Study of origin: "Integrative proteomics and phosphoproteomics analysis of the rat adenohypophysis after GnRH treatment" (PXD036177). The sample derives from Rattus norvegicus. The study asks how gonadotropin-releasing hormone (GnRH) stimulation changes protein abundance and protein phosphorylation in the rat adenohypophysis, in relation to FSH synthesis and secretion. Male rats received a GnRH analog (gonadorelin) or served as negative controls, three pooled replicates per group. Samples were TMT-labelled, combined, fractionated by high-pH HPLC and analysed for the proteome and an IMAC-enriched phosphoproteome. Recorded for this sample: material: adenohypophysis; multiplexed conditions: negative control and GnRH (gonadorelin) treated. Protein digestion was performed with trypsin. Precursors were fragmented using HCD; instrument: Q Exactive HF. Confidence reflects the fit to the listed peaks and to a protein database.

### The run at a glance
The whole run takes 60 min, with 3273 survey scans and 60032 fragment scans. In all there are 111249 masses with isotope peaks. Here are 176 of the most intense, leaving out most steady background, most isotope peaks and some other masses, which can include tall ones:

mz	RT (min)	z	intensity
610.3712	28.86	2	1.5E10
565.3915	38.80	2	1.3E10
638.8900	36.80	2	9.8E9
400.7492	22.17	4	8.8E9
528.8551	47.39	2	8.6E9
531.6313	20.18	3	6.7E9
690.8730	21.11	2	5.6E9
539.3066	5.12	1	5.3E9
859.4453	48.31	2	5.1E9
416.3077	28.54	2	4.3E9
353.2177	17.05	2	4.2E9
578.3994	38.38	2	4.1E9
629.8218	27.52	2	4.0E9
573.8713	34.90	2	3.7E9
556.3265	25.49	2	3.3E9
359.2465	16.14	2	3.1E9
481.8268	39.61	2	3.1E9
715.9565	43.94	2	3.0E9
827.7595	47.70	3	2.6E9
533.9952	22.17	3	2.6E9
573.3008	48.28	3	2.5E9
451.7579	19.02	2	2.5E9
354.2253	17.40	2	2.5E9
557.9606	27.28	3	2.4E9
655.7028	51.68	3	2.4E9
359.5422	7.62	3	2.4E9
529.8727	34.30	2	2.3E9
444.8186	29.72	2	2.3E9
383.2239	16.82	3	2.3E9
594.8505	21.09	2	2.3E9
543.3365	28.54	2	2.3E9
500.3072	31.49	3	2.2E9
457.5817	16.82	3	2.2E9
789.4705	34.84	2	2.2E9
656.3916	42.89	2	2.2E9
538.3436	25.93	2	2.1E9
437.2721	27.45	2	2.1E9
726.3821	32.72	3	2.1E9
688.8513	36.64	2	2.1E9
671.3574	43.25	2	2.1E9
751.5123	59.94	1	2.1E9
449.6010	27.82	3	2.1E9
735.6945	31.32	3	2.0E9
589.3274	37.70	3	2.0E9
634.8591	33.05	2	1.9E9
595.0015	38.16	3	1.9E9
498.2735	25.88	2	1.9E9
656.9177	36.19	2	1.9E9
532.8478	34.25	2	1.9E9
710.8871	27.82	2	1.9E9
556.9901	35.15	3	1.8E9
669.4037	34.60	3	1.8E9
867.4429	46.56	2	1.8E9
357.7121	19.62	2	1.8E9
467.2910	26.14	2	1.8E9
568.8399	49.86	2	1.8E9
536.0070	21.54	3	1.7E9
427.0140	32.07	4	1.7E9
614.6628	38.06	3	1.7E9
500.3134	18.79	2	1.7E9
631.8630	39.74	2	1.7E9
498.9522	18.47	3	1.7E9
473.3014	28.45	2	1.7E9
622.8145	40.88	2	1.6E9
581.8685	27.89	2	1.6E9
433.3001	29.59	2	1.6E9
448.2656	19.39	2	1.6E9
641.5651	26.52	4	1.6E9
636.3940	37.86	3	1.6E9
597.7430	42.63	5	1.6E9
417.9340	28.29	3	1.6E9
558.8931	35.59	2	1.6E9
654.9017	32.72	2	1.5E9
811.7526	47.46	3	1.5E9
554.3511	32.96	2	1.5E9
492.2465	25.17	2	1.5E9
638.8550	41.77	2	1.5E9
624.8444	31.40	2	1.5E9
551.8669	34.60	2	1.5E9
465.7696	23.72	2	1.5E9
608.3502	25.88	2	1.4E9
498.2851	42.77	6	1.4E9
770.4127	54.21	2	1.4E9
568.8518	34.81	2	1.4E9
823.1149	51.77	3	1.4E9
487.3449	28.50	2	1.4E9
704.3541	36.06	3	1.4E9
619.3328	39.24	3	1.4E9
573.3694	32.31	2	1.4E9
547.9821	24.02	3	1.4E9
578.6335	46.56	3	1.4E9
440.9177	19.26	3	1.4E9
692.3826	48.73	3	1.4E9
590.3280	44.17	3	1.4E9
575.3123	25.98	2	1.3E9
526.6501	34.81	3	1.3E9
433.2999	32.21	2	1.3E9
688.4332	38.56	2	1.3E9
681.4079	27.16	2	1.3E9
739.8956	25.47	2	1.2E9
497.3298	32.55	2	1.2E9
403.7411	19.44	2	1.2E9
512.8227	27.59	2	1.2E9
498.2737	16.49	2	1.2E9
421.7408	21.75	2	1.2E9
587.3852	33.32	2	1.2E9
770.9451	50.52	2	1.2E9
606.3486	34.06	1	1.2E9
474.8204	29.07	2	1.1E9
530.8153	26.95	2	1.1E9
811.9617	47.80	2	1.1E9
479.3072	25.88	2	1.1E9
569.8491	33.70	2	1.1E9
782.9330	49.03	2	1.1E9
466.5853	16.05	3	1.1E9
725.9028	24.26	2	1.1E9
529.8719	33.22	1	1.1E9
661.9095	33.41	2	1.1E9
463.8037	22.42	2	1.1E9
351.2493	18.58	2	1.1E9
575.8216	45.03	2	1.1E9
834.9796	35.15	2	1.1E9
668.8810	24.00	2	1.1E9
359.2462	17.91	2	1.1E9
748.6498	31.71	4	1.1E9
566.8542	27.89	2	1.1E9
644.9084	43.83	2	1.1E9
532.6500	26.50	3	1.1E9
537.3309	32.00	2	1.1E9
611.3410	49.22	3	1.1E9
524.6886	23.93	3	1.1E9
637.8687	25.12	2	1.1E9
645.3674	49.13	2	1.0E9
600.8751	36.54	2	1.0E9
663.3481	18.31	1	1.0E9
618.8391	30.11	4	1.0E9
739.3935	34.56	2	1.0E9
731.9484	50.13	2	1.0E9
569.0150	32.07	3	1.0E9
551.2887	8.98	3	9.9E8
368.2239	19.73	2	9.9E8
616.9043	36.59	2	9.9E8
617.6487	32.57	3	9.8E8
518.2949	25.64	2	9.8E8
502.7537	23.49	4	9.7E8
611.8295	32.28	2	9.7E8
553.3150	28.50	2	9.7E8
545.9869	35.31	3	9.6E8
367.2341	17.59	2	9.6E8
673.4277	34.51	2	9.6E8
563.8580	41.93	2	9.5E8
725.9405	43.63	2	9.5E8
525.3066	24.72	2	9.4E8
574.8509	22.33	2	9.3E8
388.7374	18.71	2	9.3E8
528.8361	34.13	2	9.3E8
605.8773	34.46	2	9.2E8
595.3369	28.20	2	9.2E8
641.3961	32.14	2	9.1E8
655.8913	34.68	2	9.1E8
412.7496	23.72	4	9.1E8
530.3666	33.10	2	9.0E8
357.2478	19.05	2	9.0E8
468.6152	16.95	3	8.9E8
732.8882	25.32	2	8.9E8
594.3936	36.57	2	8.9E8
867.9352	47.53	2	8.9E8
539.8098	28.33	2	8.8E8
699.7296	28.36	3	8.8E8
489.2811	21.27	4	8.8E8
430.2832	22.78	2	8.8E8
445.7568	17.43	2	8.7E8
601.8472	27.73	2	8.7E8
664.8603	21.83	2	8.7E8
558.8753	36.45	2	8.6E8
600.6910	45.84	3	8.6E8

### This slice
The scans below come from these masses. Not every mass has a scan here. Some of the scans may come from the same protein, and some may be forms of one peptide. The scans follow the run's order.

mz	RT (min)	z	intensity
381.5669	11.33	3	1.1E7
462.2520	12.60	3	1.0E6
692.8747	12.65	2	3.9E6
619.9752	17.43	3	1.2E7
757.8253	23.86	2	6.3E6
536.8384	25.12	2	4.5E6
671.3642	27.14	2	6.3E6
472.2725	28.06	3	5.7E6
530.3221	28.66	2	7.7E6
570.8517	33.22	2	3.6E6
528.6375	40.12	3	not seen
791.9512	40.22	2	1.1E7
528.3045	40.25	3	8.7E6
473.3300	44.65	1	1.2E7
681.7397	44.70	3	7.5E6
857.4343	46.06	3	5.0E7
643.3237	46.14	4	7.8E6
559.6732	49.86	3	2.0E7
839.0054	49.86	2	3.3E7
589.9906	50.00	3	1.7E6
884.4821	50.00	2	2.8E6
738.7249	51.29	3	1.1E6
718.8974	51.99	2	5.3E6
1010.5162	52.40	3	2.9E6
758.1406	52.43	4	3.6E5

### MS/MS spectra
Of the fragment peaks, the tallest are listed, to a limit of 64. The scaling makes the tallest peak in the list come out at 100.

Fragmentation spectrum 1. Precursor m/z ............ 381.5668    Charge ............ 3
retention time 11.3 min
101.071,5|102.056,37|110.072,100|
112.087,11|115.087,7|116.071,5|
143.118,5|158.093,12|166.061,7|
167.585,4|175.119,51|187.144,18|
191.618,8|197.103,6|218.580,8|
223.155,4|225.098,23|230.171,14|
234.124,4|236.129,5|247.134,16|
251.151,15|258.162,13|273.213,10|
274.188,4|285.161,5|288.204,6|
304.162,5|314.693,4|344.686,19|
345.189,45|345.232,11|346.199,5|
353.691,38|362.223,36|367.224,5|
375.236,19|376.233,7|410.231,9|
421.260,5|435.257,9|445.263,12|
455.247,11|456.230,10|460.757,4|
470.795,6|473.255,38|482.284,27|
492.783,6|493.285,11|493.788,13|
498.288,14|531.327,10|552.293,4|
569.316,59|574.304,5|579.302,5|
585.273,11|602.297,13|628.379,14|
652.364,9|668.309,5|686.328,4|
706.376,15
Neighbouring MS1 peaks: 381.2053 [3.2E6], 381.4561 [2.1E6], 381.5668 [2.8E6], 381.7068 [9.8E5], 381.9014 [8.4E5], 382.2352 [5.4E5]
Assigned peaks:
175.119  y1
274.188  y2
375.236  y3
531.327  y5
628.379  y6
314.693  y6++
258.162  b2++
435.257  b6++
158.093  y1-NH3
498.288  b2-NH3
652.364  b4-NH3
102.056  imm(E)
112.087  imm(R-NH3)
230.171  whole tag
Leading candidate: (+229.16)-ERPGVTVR, very high, 99%
Source protein: Centrosomal protein 170B (Cep170b, D4A1G8)
Probably mixed in: (+229.16)-DQETLHSHGIR, 4+, precursor 381.21. Ions: y2 288.204, b2 473.255, y4 482.284, y5 569.316, b3 602.297, y6 706.376

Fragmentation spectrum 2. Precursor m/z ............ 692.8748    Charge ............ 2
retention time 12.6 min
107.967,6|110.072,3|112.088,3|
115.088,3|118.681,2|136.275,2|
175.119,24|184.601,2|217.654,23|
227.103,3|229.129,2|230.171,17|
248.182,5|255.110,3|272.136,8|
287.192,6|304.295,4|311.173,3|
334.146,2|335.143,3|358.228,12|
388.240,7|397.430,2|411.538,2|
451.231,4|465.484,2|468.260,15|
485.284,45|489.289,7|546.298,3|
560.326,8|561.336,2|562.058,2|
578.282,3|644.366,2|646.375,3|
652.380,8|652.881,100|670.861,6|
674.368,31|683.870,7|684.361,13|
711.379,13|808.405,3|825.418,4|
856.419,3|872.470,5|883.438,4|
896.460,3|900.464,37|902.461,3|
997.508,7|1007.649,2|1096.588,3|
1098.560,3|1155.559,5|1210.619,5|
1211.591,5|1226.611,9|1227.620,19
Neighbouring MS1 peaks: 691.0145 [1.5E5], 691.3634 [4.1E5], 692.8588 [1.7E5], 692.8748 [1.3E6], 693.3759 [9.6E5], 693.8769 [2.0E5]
Assigned peaks:
175.119  y1
485.284  y4
711.379  y6
825.418  y7
896.460  y8
1098.560  y10
287.192  b1
388.240  b2
489.289  b3
560.326  b4
674.368  b5
900.464  b7
997.508  b8
1096.588  b9
1210.619  b10
272.136  y2-NH3
468.260  y4-NH3
883.438  b7-NH3
646.375  a5
872.470  a7
683.870  prec-H2O++
684.361  prec-NH3++
227.103  internal-PE
311.173  internal-PVN
112.088  imm(R-NH3)
230.171  whole tag
Leading candidate: (+229.16)-GTTANPEPVNR, very high, 99%
Source protein: Centrosomal protein 170B (Cep170b, D4A1G8)

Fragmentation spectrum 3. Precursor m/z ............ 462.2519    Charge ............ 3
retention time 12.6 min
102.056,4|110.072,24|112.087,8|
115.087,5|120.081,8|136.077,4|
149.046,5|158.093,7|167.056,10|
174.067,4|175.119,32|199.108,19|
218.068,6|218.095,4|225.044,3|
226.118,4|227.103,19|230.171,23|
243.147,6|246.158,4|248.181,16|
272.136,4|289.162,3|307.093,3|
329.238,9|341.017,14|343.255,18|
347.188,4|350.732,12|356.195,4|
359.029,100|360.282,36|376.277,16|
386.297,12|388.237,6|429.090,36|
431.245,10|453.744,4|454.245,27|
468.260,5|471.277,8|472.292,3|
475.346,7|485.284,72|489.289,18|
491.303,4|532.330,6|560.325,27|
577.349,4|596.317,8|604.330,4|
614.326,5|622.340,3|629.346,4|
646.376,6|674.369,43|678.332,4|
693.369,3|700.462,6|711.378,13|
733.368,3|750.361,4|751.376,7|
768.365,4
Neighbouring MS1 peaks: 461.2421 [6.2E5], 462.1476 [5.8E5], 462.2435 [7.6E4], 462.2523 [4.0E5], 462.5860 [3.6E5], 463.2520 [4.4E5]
The same neutral mass as scan 2, in a different charge state and at about the same time. The peaks in common include that scan's b2, b3, b4, b5, y1, y4 and y6.
Assigned peaks:
175.119  y1
289.162  y2
485.284  y4
243.147  y4++
614.326  y5
711.378  y6
356.195  y6++
388.237  b2
489.289  b3
560.325  b4
674.369  b5
158.093  y1-NH3
272.136  y2-NH3
468.260  y4-NH3
596.317  y5-H2O
693.369  y6-H2O
347.188  y6-H2O++
471.277  b3-H2O
532.330  a4
646.376  a5
102.056  imm(E)
112.087  imm(R-NH3)
230.171  whole tag
Leading candidate: (+229.16)-GTTANPEPVNR, very high, 99%
Source protein: Centrosomal protein 170B (Cep170b, D4A1G8)

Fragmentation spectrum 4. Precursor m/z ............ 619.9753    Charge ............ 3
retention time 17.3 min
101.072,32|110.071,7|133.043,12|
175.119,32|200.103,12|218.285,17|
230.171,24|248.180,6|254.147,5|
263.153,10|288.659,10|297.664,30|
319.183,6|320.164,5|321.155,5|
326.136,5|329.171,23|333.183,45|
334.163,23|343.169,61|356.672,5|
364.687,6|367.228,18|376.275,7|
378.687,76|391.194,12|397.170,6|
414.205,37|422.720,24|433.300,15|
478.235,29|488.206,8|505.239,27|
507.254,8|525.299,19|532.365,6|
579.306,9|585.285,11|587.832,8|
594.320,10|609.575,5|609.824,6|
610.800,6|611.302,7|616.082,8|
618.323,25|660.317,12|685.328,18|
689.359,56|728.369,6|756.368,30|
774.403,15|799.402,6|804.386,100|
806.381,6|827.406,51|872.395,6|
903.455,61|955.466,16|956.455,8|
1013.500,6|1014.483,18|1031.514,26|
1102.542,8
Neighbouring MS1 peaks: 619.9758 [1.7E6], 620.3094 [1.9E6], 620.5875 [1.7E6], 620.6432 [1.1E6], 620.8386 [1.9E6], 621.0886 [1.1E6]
Assigned peaks:
175.119  y1
391.194  y3
505.239  y4
618.323  y5
689.359  y6
804.386  y7
903.455  y8
1031.514  y9
1102.542  y10
367.228  b1
525.299  b3
263.153  b3++
685.328  b4
343.169  b4++
756.368  b5
378.687  b5++
827.406  b6
414.205  b6++
955.466  b7
478.235  b7++
585.285  b9++
488.206  y4-NH3
1013.500  y9-H2O
1014.483  y9-NH3
507.254  y9-H2O++
254.147  b3-H2O++
334.163  b4-H2O++
728.369  a5
200.103  internal-AQ
101.072  imm(Q)
110.071  imm(H)
133.043  imm(C(cam))
230.171  whole tag
Leading candidate: (+229.16)-HGTC(+57.02)AAQVDALNSER, very high, 99%
Source protein: Rnaset2 protein (Rnaset2, B5DF79)

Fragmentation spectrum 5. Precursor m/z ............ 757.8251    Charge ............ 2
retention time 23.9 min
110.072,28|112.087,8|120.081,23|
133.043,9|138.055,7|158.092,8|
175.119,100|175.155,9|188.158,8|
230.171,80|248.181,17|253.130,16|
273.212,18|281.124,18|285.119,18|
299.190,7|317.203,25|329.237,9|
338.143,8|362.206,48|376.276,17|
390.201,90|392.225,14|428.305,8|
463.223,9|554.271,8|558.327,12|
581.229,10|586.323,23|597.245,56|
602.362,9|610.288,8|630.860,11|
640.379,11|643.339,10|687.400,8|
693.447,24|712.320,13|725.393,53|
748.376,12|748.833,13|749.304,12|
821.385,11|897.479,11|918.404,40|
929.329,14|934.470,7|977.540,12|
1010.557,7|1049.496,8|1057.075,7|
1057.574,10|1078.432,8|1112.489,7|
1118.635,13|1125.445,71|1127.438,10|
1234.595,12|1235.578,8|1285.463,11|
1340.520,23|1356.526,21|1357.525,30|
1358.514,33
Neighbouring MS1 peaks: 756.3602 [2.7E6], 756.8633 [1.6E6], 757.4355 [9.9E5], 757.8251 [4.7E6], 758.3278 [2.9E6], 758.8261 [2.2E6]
Assigned peaks:
175.119  y1
597.245  y4
929.329  y7
1125.445  y9
390.201  b1
586.323  b3
643.339  b4
918.404  b6
1078.432  b7
1340.520  b9
158.092  y1-NH3
362.206  a1
558.327  a3
749.304  prec-NH3++
112.087  imm(R-NH3)
120.081  imm(F)
133.043  imm(C(cam))
230.171  whole tag
Leading candidate: (+229.16)-C(+57.02)PVGC(+57.02)DC(+57.02)FDR, very high, 99%
Source protein: Carboxypeptidase N subunit 2 (Cpn2, A6JRV3)

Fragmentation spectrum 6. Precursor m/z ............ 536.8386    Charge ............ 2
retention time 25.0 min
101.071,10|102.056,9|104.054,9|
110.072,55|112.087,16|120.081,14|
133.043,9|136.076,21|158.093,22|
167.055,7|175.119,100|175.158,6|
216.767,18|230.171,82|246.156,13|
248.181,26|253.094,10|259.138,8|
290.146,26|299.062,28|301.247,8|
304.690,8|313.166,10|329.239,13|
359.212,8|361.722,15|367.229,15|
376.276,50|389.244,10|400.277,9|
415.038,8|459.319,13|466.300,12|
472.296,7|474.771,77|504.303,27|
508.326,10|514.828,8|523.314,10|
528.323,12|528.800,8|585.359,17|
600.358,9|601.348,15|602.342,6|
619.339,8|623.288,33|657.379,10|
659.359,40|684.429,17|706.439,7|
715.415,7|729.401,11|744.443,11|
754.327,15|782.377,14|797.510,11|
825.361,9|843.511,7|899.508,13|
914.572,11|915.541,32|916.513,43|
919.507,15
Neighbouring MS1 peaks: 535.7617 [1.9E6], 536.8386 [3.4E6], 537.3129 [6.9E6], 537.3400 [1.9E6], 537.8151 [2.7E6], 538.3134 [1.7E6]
Assigned peaks:
175.119  y1
389.244  y3
744.443  y6
329.239  b1
585.359  b3
684.429  b4
797.510  b5
158.093  y1-NH3
259.138  y2-NH3
301.247  a1
528.323  prec-NH3++
101.071  imm(Q)
112.087  imm(R-NH3)
230.171  whole tag
Leading candidate: (+229.16)-VQQVLTR, high, 90%
Source protein: Centrosomal protein 170B (Cep170b, D4A1G8)

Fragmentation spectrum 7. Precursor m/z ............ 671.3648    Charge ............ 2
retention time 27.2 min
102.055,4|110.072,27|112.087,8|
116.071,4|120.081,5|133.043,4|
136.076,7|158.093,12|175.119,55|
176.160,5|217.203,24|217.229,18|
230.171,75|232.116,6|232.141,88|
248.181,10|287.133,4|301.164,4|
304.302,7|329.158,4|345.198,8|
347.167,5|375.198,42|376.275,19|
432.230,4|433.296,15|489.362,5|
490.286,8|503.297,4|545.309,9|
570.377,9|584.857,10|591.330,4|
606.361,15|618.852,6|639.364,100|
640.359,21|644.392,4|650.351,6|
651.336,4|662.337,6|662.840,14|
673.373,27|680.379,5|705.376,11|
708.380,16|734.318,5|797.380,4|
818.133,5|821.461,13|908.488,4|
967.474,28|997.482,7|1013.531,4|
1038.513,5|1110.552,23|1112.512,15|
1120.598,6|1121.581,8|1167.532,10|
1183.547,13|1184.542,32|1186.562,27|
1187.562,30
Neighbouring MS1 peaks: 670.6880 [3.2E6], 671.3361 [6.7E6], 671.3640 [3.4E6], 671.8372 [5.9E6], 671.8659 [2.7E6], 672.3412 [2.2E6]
Assigned peaks:
175.119  y1
232.141  y2
347.167  y3
797.380  y7
345.198  b1
432.230  b2
545.309  b3
708.380  b4
821.461  b5
908.488  b6
1110.552  b8
158.093  y1-NH3
329.158  y3-H2O
680.379  a4
662.337  prec-H2O++
662.840  prec-NH3++
112.087  imm(R-NH3)
136.076  imm(Y)
230.171  whole tag
Leading candidate: (+229.16)-DSLYISSN(+0.98)GR, high, 90%
Source protein: Centrosomal protein 170B (Cep170b, D4A1G8)

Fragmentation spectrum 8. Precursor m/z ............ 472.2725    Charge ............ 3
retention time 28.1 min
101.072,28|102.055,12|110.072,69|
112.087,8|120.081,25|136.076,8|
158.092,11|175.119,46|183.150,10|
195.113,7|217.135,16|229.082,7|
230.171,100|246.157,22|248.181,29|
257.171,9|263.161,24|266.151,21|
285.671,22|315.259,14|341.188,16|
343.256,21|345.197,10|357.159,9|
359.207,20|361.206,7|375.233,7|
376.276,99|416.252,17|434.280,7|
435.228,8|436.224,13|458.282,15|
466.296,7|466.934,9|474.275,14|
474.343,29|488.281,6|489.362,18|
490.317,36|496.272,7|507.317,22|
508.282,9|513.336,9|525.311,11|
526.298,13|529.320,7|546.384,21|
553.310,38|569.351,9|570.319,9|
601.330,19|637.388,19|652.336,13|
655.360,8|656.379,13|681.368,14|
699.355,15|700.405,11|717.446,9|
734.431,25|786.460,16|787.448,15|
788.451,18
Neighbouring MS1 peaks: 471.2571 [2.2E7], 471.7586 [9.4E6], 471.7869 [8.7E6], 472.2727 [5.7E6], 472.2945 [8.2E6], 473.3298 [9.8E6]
Assigned peaks:
376.276  y1
490.317  y2
637.388  y3
416.252  b1
553.310  b2
681.368  b3
341.188  b3++
359.207  y4-NH3++
525.311  a2
101.072  imm(Q)
110.072  imm(H)
120.081  imm(F)
230.171  whole tag
Leading candidate: (+229.16)-WHQPFNK(+229.16), very high, 99%
Source protein: Serpin family B member 9 (Serpinb9, A0A8I6A0T8)

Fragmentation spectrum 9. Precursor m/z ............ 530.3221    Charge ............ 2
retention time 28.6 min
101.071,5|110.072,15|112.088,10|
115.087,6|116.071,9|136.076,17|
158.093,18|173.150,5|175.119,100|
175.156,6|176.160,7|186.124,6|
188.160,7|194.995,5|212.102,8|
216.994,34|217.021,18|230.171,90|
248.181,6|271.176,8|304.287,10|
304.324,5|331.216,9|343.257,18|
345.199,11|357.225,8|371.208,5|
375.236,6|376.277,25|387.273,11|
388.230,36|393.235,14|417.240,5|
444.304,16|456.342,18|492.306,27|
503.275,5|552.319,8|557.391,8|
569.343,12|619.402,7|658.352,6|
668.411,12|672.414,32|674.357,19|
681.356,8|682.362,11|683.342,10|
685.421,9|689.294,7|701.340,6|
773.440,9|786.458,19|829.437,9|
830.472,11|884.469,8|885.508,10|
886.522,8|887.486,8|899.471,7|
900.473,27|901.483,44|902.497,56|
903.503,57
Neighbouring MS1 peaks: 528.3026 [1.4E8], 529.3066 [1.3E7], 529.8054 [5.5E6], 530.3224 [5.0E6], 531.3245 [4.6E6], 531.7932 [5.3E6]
Assigned peaks:
175.119  y1
388.230  y3
331.216  b1
444.304  b2
557.391  b3
672.414  b4
786.458  b5
885.508  b6
158.093  y1-NH3
371.208  y3-NH3
112.088  imm(R-NH3)
230.171  whole tag
Leading candidate: (+229.16)-TILDNVR, moderate, 70%
Source protein: Secernin 3 (Scrn3, A0A0G2K189), if the peptide is right

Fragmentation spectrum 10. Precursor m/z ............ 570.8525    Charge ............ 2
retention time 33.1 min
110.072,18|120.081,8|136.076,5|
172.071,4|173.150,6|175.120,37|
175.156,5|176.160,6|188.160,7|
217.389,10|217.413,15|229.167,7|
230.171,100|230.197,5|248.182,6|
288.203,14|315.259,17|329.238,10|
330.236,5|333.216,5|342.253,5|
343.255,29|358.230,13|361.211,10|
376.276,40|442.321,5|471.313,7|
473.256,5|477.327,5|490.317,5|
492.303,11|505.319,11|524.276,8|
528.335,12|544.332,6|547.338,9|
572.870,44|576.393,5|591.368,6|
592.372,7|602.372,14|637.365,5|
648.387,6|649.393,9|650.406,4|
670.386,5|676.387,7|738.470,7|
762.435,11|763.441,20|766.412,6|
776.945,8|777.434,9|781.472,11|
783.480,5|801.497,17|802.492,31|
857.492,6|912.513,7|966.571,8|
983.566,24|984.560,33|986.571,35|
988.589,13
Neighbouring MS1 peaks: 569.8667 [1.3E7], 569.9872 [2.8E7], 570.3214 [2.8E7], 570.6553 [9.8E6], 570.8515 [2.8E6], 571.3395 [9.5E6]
Assigned peaks: nothing assigned
Leading candidate: none found

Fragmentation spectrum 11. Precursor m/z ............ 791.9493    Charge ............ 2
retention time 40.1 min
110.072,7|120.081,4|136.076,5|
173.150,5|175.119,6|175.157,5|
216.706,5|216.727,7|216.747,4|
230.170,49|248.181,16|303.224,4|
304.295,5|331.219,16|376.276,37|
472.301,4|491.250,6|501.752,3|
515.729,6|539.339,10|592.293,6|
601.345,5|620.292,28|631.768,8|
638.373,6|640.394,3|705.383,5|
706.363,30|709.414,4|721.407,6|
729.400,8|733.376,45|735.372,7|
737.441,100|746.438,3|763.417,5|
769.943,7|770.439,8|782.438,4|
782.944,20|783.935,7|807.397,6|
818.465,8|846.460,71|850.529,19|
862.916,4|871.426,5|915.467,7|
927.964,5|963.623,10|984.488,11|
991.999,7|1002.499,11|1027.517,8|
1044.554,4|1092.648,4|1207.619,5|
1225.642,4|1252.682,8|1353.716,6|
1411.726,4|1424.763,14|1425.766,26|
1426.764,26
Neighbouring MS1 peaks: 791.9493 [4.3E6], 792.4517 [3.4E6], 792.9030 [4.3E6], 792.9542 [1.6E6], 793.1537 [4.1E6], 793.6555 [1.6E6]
Assigned peaks:
376.276  y1
539.339  y2
640.394  y3
737.441  y4
850.529  y5
1092.648  y7
1252.682  y8
331.219  b1
491.250  b2
620.292  b3
733.376  b4
846.460  b5
1044.554  b7
1207.619  b8
303.224  a1
592.293  a3
705.383  a4
818.465  a5
782.944  prec-H2O++
136.076  imm(Y)
230.170  whole tag
Leading candidate: (+229.16)-TC(+57.02)ELLPTYK(+229.16), very high, 99%
Source protein: Serpin family B member 9 (Serpinb9, A0A8I6A0T8)

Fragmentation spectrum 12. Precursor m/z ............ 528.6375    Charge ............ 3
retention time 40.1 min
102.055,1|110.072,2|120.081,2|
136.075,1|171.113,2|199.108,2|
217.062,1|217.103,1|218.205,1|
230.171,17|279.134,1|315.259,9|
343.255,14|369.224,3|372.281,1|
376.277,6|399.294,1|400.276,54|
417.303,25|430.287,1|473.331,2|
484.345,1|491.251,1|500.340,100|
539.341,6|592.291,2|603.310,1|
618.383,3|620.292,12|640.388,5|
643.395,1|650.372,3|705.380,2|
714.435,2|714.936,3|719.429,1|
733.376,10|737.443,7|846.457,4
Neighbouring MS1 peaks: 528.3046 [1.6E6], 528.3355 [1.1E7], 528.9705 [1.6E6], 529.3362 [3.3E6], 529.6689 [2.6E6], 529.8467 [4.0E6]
Assigned peaks:
376.277  y1
539.341  y2
640.388  y3
737.443  y4
369.224  y4++
491.251  b2
620.292  b3
733.376  b4
846.457  b5
719.429  y4-H2O
705.380  a4
102.055  imm(E)
136.075  imm(Y)
230.171  whole tag
Leading candidate: (+229.16)-TC(+57.02)ELLPTYK(+229.16) via the M+1 peak, very high, 99%
Source protein: Serpin family B member 9 (Serpinb9, A0A8I6A0T8)

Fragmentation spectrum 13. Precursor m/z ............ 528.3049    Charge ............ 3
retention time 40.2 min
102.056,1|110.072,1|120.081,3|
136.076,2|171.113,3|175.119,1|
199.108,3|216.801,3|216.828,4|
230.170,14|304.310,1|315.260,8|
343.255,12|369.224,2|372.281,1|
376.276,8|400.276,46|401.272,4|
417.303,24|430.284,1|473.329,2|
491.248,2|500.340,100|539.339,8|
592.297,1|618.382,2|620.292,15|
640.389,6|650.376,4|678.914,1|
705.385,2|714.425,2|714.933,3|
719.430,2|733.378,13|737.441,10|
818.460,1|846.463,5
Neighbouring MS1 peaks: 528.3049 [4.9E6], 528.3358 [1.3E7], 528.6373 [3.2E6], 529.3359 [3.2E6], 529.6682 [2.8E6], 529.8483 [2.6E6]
Same neutral mass as scan 11, at another charge and at about the same time. Shared peaks include scan 11's b2, b3, b4, b5, y1, y2, y3 and y4.
Assigned peaks:
376.276  y1
539.339  y2
640.389  y3
737.441  y4
369.224  y4++
491.248  b2
620.292  b3
733.378  b4
846.463  b5
719.430  y4-H2O
592.297  a3
705.385  a4
818.460  a5
102.056  imm(E)
136.076  imm(Y)
230.170  whole tag
Leading candidate: (+229.16)-TC(+57.02)ELLPTYK(+229.16), very high, 99%
Source protein: Serpin family B member 9 (Serpinb9, A0A8I6A0T8)

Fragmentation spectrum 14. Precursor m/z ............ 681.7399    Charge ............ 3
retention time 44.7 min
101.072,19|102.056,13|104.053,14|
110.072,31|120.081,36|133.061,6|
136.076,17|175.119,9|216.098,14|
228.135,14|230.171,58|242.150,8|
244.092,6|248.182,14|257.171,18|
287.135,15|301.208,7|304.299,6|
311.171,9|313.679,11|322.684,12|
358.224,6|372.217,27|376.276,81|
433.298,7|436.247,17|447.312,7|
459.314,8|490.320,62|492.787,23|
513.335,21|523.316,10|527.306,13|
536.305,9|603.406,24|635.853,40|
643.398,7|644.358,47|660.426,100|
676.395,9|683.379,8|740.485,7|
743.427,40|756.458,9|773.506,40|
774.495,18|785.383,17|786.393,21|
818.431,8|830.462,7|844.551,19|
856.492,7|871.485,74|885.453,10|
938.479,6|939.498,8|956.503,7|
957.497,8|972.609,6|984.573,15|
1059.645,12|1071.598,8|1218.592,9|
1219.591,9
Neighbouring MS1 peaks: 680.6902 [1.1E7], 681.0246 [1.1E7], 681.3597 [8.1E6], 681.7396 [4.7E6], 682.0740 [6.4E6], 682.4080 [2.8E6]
Assigned peaks:
376.276  y1
490.320  y2
603.406  y3
660.426  y4
773.506  y5
844.551  y6
972.609  y7
1059.645  y8
644.358  b4
743.427  b5
871.485  b6
984.573  b7
1071.598  b8
643.398  y4-NH3
216.098  internal-SQ
228.135  internal-QV
242.150  internal-QI
287.135  internal-SQA
101.072  imm(Q)
230.171  whole tag
Leading candidate: (+229.16)-GQTQVQISQALGLNK(+229.16), very high, 99%
Source protein: Serpin family B member 9 (Serpinb9, A0A8I6A0T8)

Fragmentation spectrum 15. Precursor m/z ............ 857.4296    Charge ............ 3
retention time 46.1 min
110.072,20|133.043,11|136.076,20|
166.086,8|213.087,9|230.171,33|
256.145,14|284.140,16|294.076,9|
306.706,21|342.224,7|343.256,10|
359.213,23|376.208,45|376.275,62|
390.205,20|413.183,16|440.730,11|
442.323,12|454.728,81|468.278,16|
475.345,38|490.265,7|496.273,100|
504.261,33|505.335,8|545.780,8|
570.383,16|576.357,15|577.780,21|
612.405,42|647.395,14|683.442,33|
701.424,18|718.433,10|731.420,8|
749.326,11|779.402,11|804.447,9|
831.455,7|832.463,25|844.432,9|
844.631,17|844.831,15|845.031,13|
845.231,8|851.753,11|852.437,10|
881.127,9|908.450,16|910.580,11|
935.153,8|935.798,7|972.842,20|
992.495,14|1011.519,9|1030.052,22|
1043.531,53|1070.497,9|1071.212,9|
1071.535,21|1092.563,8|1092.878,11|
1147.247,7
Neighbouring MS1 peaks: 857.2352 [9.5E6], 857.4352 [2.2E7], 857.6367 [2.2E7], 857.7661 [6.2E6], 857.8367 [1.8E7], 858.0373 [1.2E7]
Assigned peaks:
376.275  y1
475.345  y2
612.405  y3
306.706  y3++
683.442  y4
342.224  y4++
343.256  b1
442.323  b2
570.383  b3
701.424  b4
832.463  b5
992.495  b6
851.753  prec-NH3+++
110.072  imm(H)
133.043  imm(C(cam))
136.076  imm(Y)
230.171  whole tag
Leading candidate: (+229.16)-LVQMMC(+57.02)C(+57.02)EDTYNLAHVK(+229.16), very high, 99%
Source protein: Serpin family B member 9 (Serpinb9, A0A8I6A0T8)
Probably mixed in: (+229.16)-EHPWEVM(+15.99)PDLYFYRDPEEIEK(+229.16)EEQAAAEK(+229.16), 5+, precursor 857.24. Ions: b2 496.273, y3 576.357, y4 647.395, y5 718.433, b4 779.402, b5 908.450

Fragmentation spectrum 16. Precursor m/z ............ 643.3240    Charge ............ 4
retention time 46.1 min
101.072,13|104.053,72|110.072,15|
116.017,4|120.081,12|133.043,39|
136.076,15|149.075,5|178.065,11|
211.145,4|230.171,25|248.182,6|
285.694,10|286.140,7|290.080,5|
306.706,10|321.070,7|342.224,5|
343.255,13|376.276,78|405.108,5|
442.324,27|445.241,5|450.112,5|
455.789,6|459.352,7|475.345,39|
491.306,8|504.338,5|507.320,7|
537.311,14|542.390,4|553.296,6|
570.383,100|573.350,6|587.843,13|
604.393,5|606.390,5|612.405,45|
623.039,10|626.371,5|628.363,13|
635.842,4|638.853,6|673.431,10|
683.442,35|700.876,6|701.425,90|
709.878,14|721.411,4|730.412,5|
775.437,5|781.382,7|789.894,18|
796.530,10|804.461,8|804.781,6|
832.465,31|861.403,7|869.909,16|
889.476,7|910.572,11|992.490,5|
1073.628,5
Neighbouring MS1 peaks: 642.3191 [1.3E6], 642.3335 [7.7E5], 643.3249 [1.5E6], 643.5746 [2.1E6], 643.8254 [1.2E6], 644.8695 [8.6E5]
Same neutral mass as scan 15, in a different charge state and at about the same time. Shared peaks include scan 15's b5, b6, y1, y2, y3, y3++, y4 and y4++.
Assigned peaks:
376.276  y1
475.345  y2
612.405  y3
306.706  y3++
683.442  y4
342.224  y4++
796.530  y5
910.572  y6
455.789  y6++
1073.628  y7
587.843  y8++
709.878  y10++
789.894  y11++
869.909  y12++
343.255  b1
442.324  b2
570.383  b3
701.425  b4
832.465  b5
992.490  b6
700.876  y10-H2O++
781.382  y11-NH3++
861.403  y12-NH3++
542.390  a3
673.431  a4
290.080  internal-C(+57.02)E
321.070  internal-C(+57.02)C(+57.02)
405.108  internal-C(+57.02)ED
450.112  internal-C(+57.02)C(+57.02)E
101.072  imm(Q)
104.053  imm(M)
110.072  imm(H)
133.043  imm(C(cam))
136.076  imm(Y)
230.171  whole tag
Leading candidate: (+229.16)-LVQMMC(+57.02)C(+57.02)EDTYNLAHVK(+229.16), very high, 99%
Source protein: Serpin family B member 9 (Serpinb9, A0A8I6A0T8)

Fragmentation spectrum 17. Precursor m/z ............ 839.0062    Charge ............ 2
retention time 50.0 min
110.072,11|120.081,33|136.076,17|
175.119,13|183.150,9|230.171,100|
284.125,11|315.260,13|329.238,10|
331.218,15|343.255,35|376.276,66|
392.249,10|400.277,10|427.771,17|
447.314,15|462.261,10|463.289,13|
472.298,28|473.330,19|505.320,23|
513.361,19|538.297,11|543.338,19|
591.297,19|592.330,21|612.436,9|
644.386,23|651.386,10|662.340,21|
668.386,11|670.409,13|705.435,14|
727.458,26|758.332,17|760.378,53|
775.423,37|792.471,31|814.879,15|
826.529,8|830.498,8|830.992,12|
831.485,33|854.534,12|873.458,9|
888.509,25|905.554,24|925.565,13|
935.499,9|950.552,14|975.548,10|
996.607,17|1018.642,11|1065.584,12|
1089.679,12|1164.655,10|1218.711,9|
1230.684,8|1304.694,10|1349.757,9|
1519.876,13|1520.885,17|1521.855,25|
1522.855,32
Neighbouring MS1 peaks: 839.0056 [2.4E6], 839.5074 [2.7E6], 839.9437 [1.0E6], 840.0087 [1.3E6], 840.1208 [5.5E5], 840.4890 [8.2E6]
Assigned peaks:
376.276  y1
447.314  y2
950.552  y6
1065.584  y7
1164.655  y8
343.255  b1
400.277  b2
513.361  b3
612.436  b4
727.458  b5
826.529  b6
315.260  a1
830.498  prec-NH3++
120.081  imm(F)
230.171  whole tag
Leading candidate: (+229.16)-LGIVDVFQEAK(+229.16), very high, 99%
Source protein: Serpin family B member 9 (Serpinb9, A0A8I6A0T8)
Probably mixed in: (+229.16)-VVNQLAAAYEQDLLPGGC(+57.02)TLR, 3+, precursor 839.79. Ions: y1 175.119, b4 670.409, y7 760.378, b6 854.534, y8 873.458, b7 925.565, b8 996.607

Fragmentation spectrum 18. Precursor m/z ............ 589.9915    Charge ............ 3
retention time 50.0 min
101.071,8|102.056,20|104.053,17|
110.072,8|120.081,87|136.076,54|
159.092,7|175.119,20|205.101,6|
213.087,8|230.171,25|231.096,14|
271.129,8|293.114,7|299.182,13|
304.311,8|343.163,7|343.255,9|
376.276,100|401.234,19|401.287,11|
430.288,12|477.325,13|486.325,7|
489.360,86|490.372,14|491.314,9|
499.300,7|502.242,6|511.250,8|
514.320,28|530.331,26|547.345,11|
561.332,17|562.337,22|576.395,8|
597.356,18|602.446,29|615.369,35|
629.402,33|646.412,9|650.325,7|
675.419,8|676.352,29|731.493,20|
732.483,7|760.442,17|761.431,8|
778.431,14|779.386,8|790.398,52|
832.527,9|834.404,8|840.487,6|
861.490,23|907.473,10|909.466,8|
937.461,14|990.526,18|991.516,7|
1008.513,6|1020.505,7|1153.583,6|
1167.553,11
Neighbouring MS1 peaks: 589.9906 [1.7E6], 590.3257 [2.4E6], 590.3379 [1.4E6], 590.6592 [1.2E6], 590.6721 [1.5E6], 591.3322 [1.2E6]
Assigned peaks:
175.119  y1
401.287  y3
530.331  y4
629.402  y5
760.442  y6
861.490  y7
990.526  y8
1153.583  y9
401.234  b2
514.320  b3
615.369  b4
778.431  b5
907.473  b6
1008.513  b7
597.356  b4-H2O
486.325  a3
102.056  imm(E)
104.053  imm(M)
136.076  imm(Y)
230.171  whole tag
Leading candidate: (+229.16)-GNITYETMVEILR, very high, 99%
Source protein: Secernin 3 (Scrn3, A0A0G2K189)

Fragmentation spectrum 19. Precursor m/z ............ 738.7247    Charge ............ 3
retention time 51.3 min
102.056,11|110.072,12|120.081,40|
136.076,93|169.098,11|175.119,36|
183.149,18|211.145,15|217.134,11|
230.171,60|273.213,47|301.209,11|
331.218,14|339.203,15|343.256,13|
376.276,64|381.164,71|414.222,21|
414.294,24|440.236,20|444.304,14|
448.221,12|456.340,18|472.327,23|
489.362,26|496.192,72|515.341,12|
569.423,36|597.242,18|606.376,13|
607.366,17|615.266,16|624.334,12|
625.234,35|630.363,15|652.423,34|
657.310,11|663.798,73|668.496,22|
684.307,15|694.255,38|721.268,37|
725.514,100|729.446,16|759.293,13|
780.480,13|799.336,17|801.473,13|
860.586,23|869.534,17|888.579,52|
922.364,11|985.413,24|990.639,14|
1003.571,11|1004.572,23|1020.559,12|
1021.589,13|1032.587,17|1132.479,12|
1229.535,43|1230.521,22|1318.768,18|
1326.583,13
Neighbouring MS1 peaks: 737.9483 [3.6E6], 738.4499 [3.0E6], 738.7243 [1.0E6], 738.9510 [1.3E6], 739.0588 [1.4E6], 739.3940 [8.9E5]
Assigned peaks:
175.119  y1
440.236  y3
684.307  y5
799.336  y6
985.413  y7
1132.479  y8
1229.535  y9
615.266  y9++
1326.583  y10
663.798  y10++
343.256  b1
456.340  b2
569.423  b3
668.496  b4
725.514  b5
888.579  b6
860.586  a6
102.056  imm(E)
110.072  imm(H)
120.081  imm(F)
136.076  imm(Y)
230.171  whole tag
Leading candidate: (+229.16)-ILLVGYPPFWDEDQHR, very high, 99%
Source protein: Calcium/calmodulin-dependent protein kinase type II subunit alpha (Camk2a, P11275) (or a close relative)

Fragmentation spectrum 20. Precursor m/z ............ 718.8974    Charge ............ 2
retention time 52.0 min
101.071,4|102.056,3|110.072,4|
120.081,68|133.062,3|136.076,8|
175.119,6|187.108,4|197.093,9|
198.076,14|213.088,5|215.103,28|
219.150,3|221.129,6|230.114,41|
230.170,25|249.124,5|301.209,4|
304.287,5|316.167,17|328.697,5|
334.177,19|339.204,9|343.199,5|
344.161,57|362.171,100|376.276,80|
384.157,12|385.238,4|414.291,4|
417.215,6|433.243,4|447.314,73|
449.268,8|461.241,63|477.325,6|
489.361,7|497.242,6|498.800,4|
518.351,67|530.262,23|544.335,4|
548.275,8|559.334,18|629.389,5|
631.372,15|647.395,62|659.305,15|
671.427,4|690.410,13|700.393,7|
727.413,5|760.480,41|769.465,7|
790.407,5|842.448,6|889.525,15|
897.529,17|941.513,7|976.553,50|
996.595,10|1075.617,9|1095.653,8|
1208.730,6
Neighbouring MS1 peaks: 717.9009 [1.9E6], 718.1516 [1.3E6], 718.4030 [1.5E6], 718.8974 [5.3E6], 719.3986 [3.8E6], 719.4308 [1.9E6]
Assigned peaks:
376.276  y1
447.314  y2
518.351  y3
647.395  y4
760.480  y5
889.525  y6
976.553  y7
1075.617  y8
215.103  b2
362.171  b3
461.241  b4
548.275  b5
790.407  b7
629.389  y4-H2O
197.093  b2-H2O
344.161  b3-H2O
530.262  b5-H2O
659.305  b6-H2O
187.108  a2
334.177  a3
433.243  a4
221.129  internal-TF-CO
249.124  internal-TF
102.056  imm(E)
120.081  imm(F)
230.170  whole tag
Leading candidate: (+42.01)-ATFVSELEAAK(+229.16), very high, 99%
Source protein: Transcriptional adapter 1 (Tada1, Q5BJQ7)

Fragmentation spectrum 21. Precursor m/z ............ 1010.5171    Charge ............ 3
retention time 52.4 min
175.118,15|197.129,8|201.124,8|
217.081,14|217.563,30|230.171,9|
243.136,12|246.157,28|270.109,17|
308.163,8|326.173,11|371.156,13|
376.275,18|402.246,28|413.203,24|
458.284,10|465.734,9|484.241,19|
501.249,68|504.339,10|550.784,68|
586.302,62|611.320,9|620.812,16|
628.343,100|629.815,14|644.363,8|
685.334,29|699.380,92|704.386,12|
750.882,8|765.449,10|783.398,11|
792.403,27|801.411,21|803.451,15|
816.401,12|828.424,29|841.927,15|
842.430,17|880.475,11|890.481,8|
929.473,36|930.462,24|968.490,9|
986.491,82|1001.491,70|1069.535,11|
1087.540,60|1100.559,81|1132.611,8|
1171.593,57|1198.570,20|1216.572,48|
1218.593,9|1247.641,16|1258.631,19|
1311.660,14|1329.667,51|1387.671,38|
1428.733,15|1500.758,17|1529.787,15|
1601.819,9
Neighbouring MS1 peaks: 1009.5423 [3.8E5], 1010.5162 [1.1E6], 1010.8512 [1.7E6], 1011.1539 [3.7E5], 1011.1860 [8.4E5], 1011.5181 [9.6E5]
Assigned peaks:
175.118  y1
246.157  y2
402.246  y4
628.343  y6
699.380  y7
828.424  y8
929.473  y9
986.491  y10
1087.540  y11
1216.572  y12
1329.667  y13
1428.733  y14
1529.787  y15
458.284  b2
644.363  b3
816.401  b5
930.462  b6
1001.491  b7
1100.559  b8
1171.593  b9
1258.631  b10
1387.671  b11
1500.758  b12
1601.819  b13
611.320  y6-NH3
968.490  y10-H2O
1069.535  y11-H2O
1198.570  y12-H2O
1311.660  y13-H2O
201.124  internal-TV
217.081  internal-SE
243.136  internal-EI
230.171  whole tag
Leading candidate: (+229.16)-IDWGDNAVASEITVLETGTEAPEGVAR, very high, 99%
Source protein: CDK5 regulatory subunit-associated protein 3 (Cdk5rap3, Q9JLH7)
Probably mixed in: (+229.16)-DYPVVSIEDPFDQDDWDAWQK(+229.16), 3+, precursor 1009.49. Ions: y1 376.275, y2 504.339, b4 704.386, b5 803.451, b6 890.481, b8 1132.611, b9 1247.641

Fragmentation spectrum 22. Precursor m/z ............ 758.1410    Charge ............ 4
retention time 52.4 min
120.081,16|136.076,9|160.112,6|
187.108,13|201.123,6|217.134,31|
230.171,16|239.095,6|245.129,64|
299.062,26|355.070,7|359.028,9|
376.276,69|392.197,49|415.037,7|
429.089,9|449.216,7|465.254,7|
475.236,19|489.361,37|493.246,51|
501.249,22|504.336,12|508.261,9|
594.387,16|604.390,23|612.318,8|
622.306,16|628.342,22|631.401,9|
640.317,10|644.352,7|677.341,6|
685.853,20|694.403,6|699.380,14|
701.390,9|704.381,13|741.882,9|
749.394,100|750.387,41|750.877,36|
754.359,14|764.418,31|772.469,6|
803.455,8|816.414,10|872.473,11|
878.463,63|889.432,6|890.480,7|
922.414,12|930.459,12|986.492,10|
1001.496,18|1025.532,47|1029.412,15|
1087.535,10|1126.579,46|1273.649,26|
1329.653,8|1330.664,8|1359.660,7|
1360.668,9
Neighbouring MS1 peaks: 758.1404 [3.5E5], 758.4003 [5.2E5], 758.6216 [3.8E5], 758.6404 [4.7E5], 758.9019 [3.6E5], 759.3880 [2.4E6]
The same neutral mass as scan 21, in a different charge state and at about the same time. Shared peaks include scan 21's b5, b6, b7, y6, y7, y10, y11 and y13.
Assigned peaks:
628.342  y6
699.380  y7
986.492  y10
1087.535  y11
1329.653  y13
644.352  b3
701.390  b4
816.414  b5
930.459  b6
1001.496  b7
230.171  whole tag
1330.664  y13 iso1
Leading candidate: (+229.16)-IDWGDNAVASEITVLETGTEAPEGVAR, high, 90%
Source protein: CDK5 regulatory subunit-associated protein 3 (Cdk5rap3, Q9JLH7)

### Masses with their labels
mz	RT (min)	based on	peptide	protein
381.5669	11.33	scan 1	(+229.16)-ERPGVTVR	Cep170b
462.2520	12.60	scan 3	(+229.16)-GTTANPEPVNR	Cep170b
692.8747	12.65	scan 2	(+229.16)-GTTANPEPVNR	Cep170b
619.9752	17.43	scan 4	(+229.16)-HGTC(+57.02)AAQVDALNSER	Rnaset2
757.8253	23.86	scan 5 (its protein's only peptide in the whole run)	(+229.16)-C(+57.02)PVGC(+57.02)DC(+57.02)FDR	Cpn2 (rests on one peptide)
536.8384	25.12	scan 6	(+229.16)-VQQVLTR	Cep170b
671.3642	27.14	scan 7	(+229.16)-DSLYISSN(+0.98)GR	Cep170b
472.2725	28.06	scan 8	(+229.16)-WHQPFNK(+229.16)	Serpinb9
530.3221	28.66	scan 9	(+229.16)-TILDNVR (uncertain)	Scrn3, if the peptide is right
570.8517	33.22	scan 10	unassigned	-
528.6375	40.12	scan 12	(+229.16)-TC(+57.02)ELLPTYK(+229.16) via the M+1 peak	Serpinb9
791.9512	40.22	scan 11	(+229.16)-TC(+57.02)ELLPTYK(+229.16)	Serpinb9
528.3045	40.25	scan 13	(+229.16)-TC(+57.02)ELLPTYK(+229.16)	Serpinb9
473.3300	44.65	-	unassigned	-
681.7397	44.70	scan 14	(+229.16)-GQTQVQISQALGLNK(+229.16)	Serpinb9
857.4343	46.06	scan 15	(+229.16)-LVQMMC(+57.02)C(+57.02)EDTYNLAHVK(+229.16)	Serpinb9
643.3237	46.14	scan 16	(+229.16)-LVQMMC(+57.02)C(+57.02)EDTYNLAHVK(+229.16)	Serpinb9
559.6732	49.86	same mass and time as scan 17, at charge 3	(+229.16)-LGIVDVFQEAK(+229.16)	Serpinb9
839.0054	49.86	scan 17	(+229.16)-LGIVDVFQEAK(+229.16)	Serpinb9
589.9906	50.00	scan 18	(+229.16)-GNITYETMVEILR	Scrn3
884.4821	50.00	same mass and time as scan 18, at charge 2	(+229.16)-GNITYETMVEILR	Scrn3
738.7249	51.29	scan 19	(+229.16)-ILLVGYPPFWDEDQHR	Camk2a (or a close relative)
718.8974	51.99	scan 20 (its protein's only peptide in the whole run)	(+42.01)-ATFVSELEAAK(+229.16)	Tada1 (rests on one peptide)
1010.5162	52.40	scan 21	(+229.16)-IDWGDNAVASEITVLETGTEAPEGVAR	Cdk5rap3
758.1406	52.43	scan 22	(+229.16)-IDWGDNAVASEITVLETGTEAPEGVAR	Cdk5rap3

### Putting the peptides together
- Scans 1, 2, 3, 6 and 7: 4 peptides of Centrosomal protein 170B (Cep170b, D4A1G8). These scans cover residues 444-451, 824-833, 1092-1098 and 1132-1142 of its 1575 residues.
- Scans 8, 11, 12, 13, 14, 15, 16 and 17: 5 peptides of Serpin family B member 9 (Serpinb9, A0A8I6A0T8). These scans cover residues 70-84, 119-127, 193-199, 216-232 and 309-319 of its 396 residues.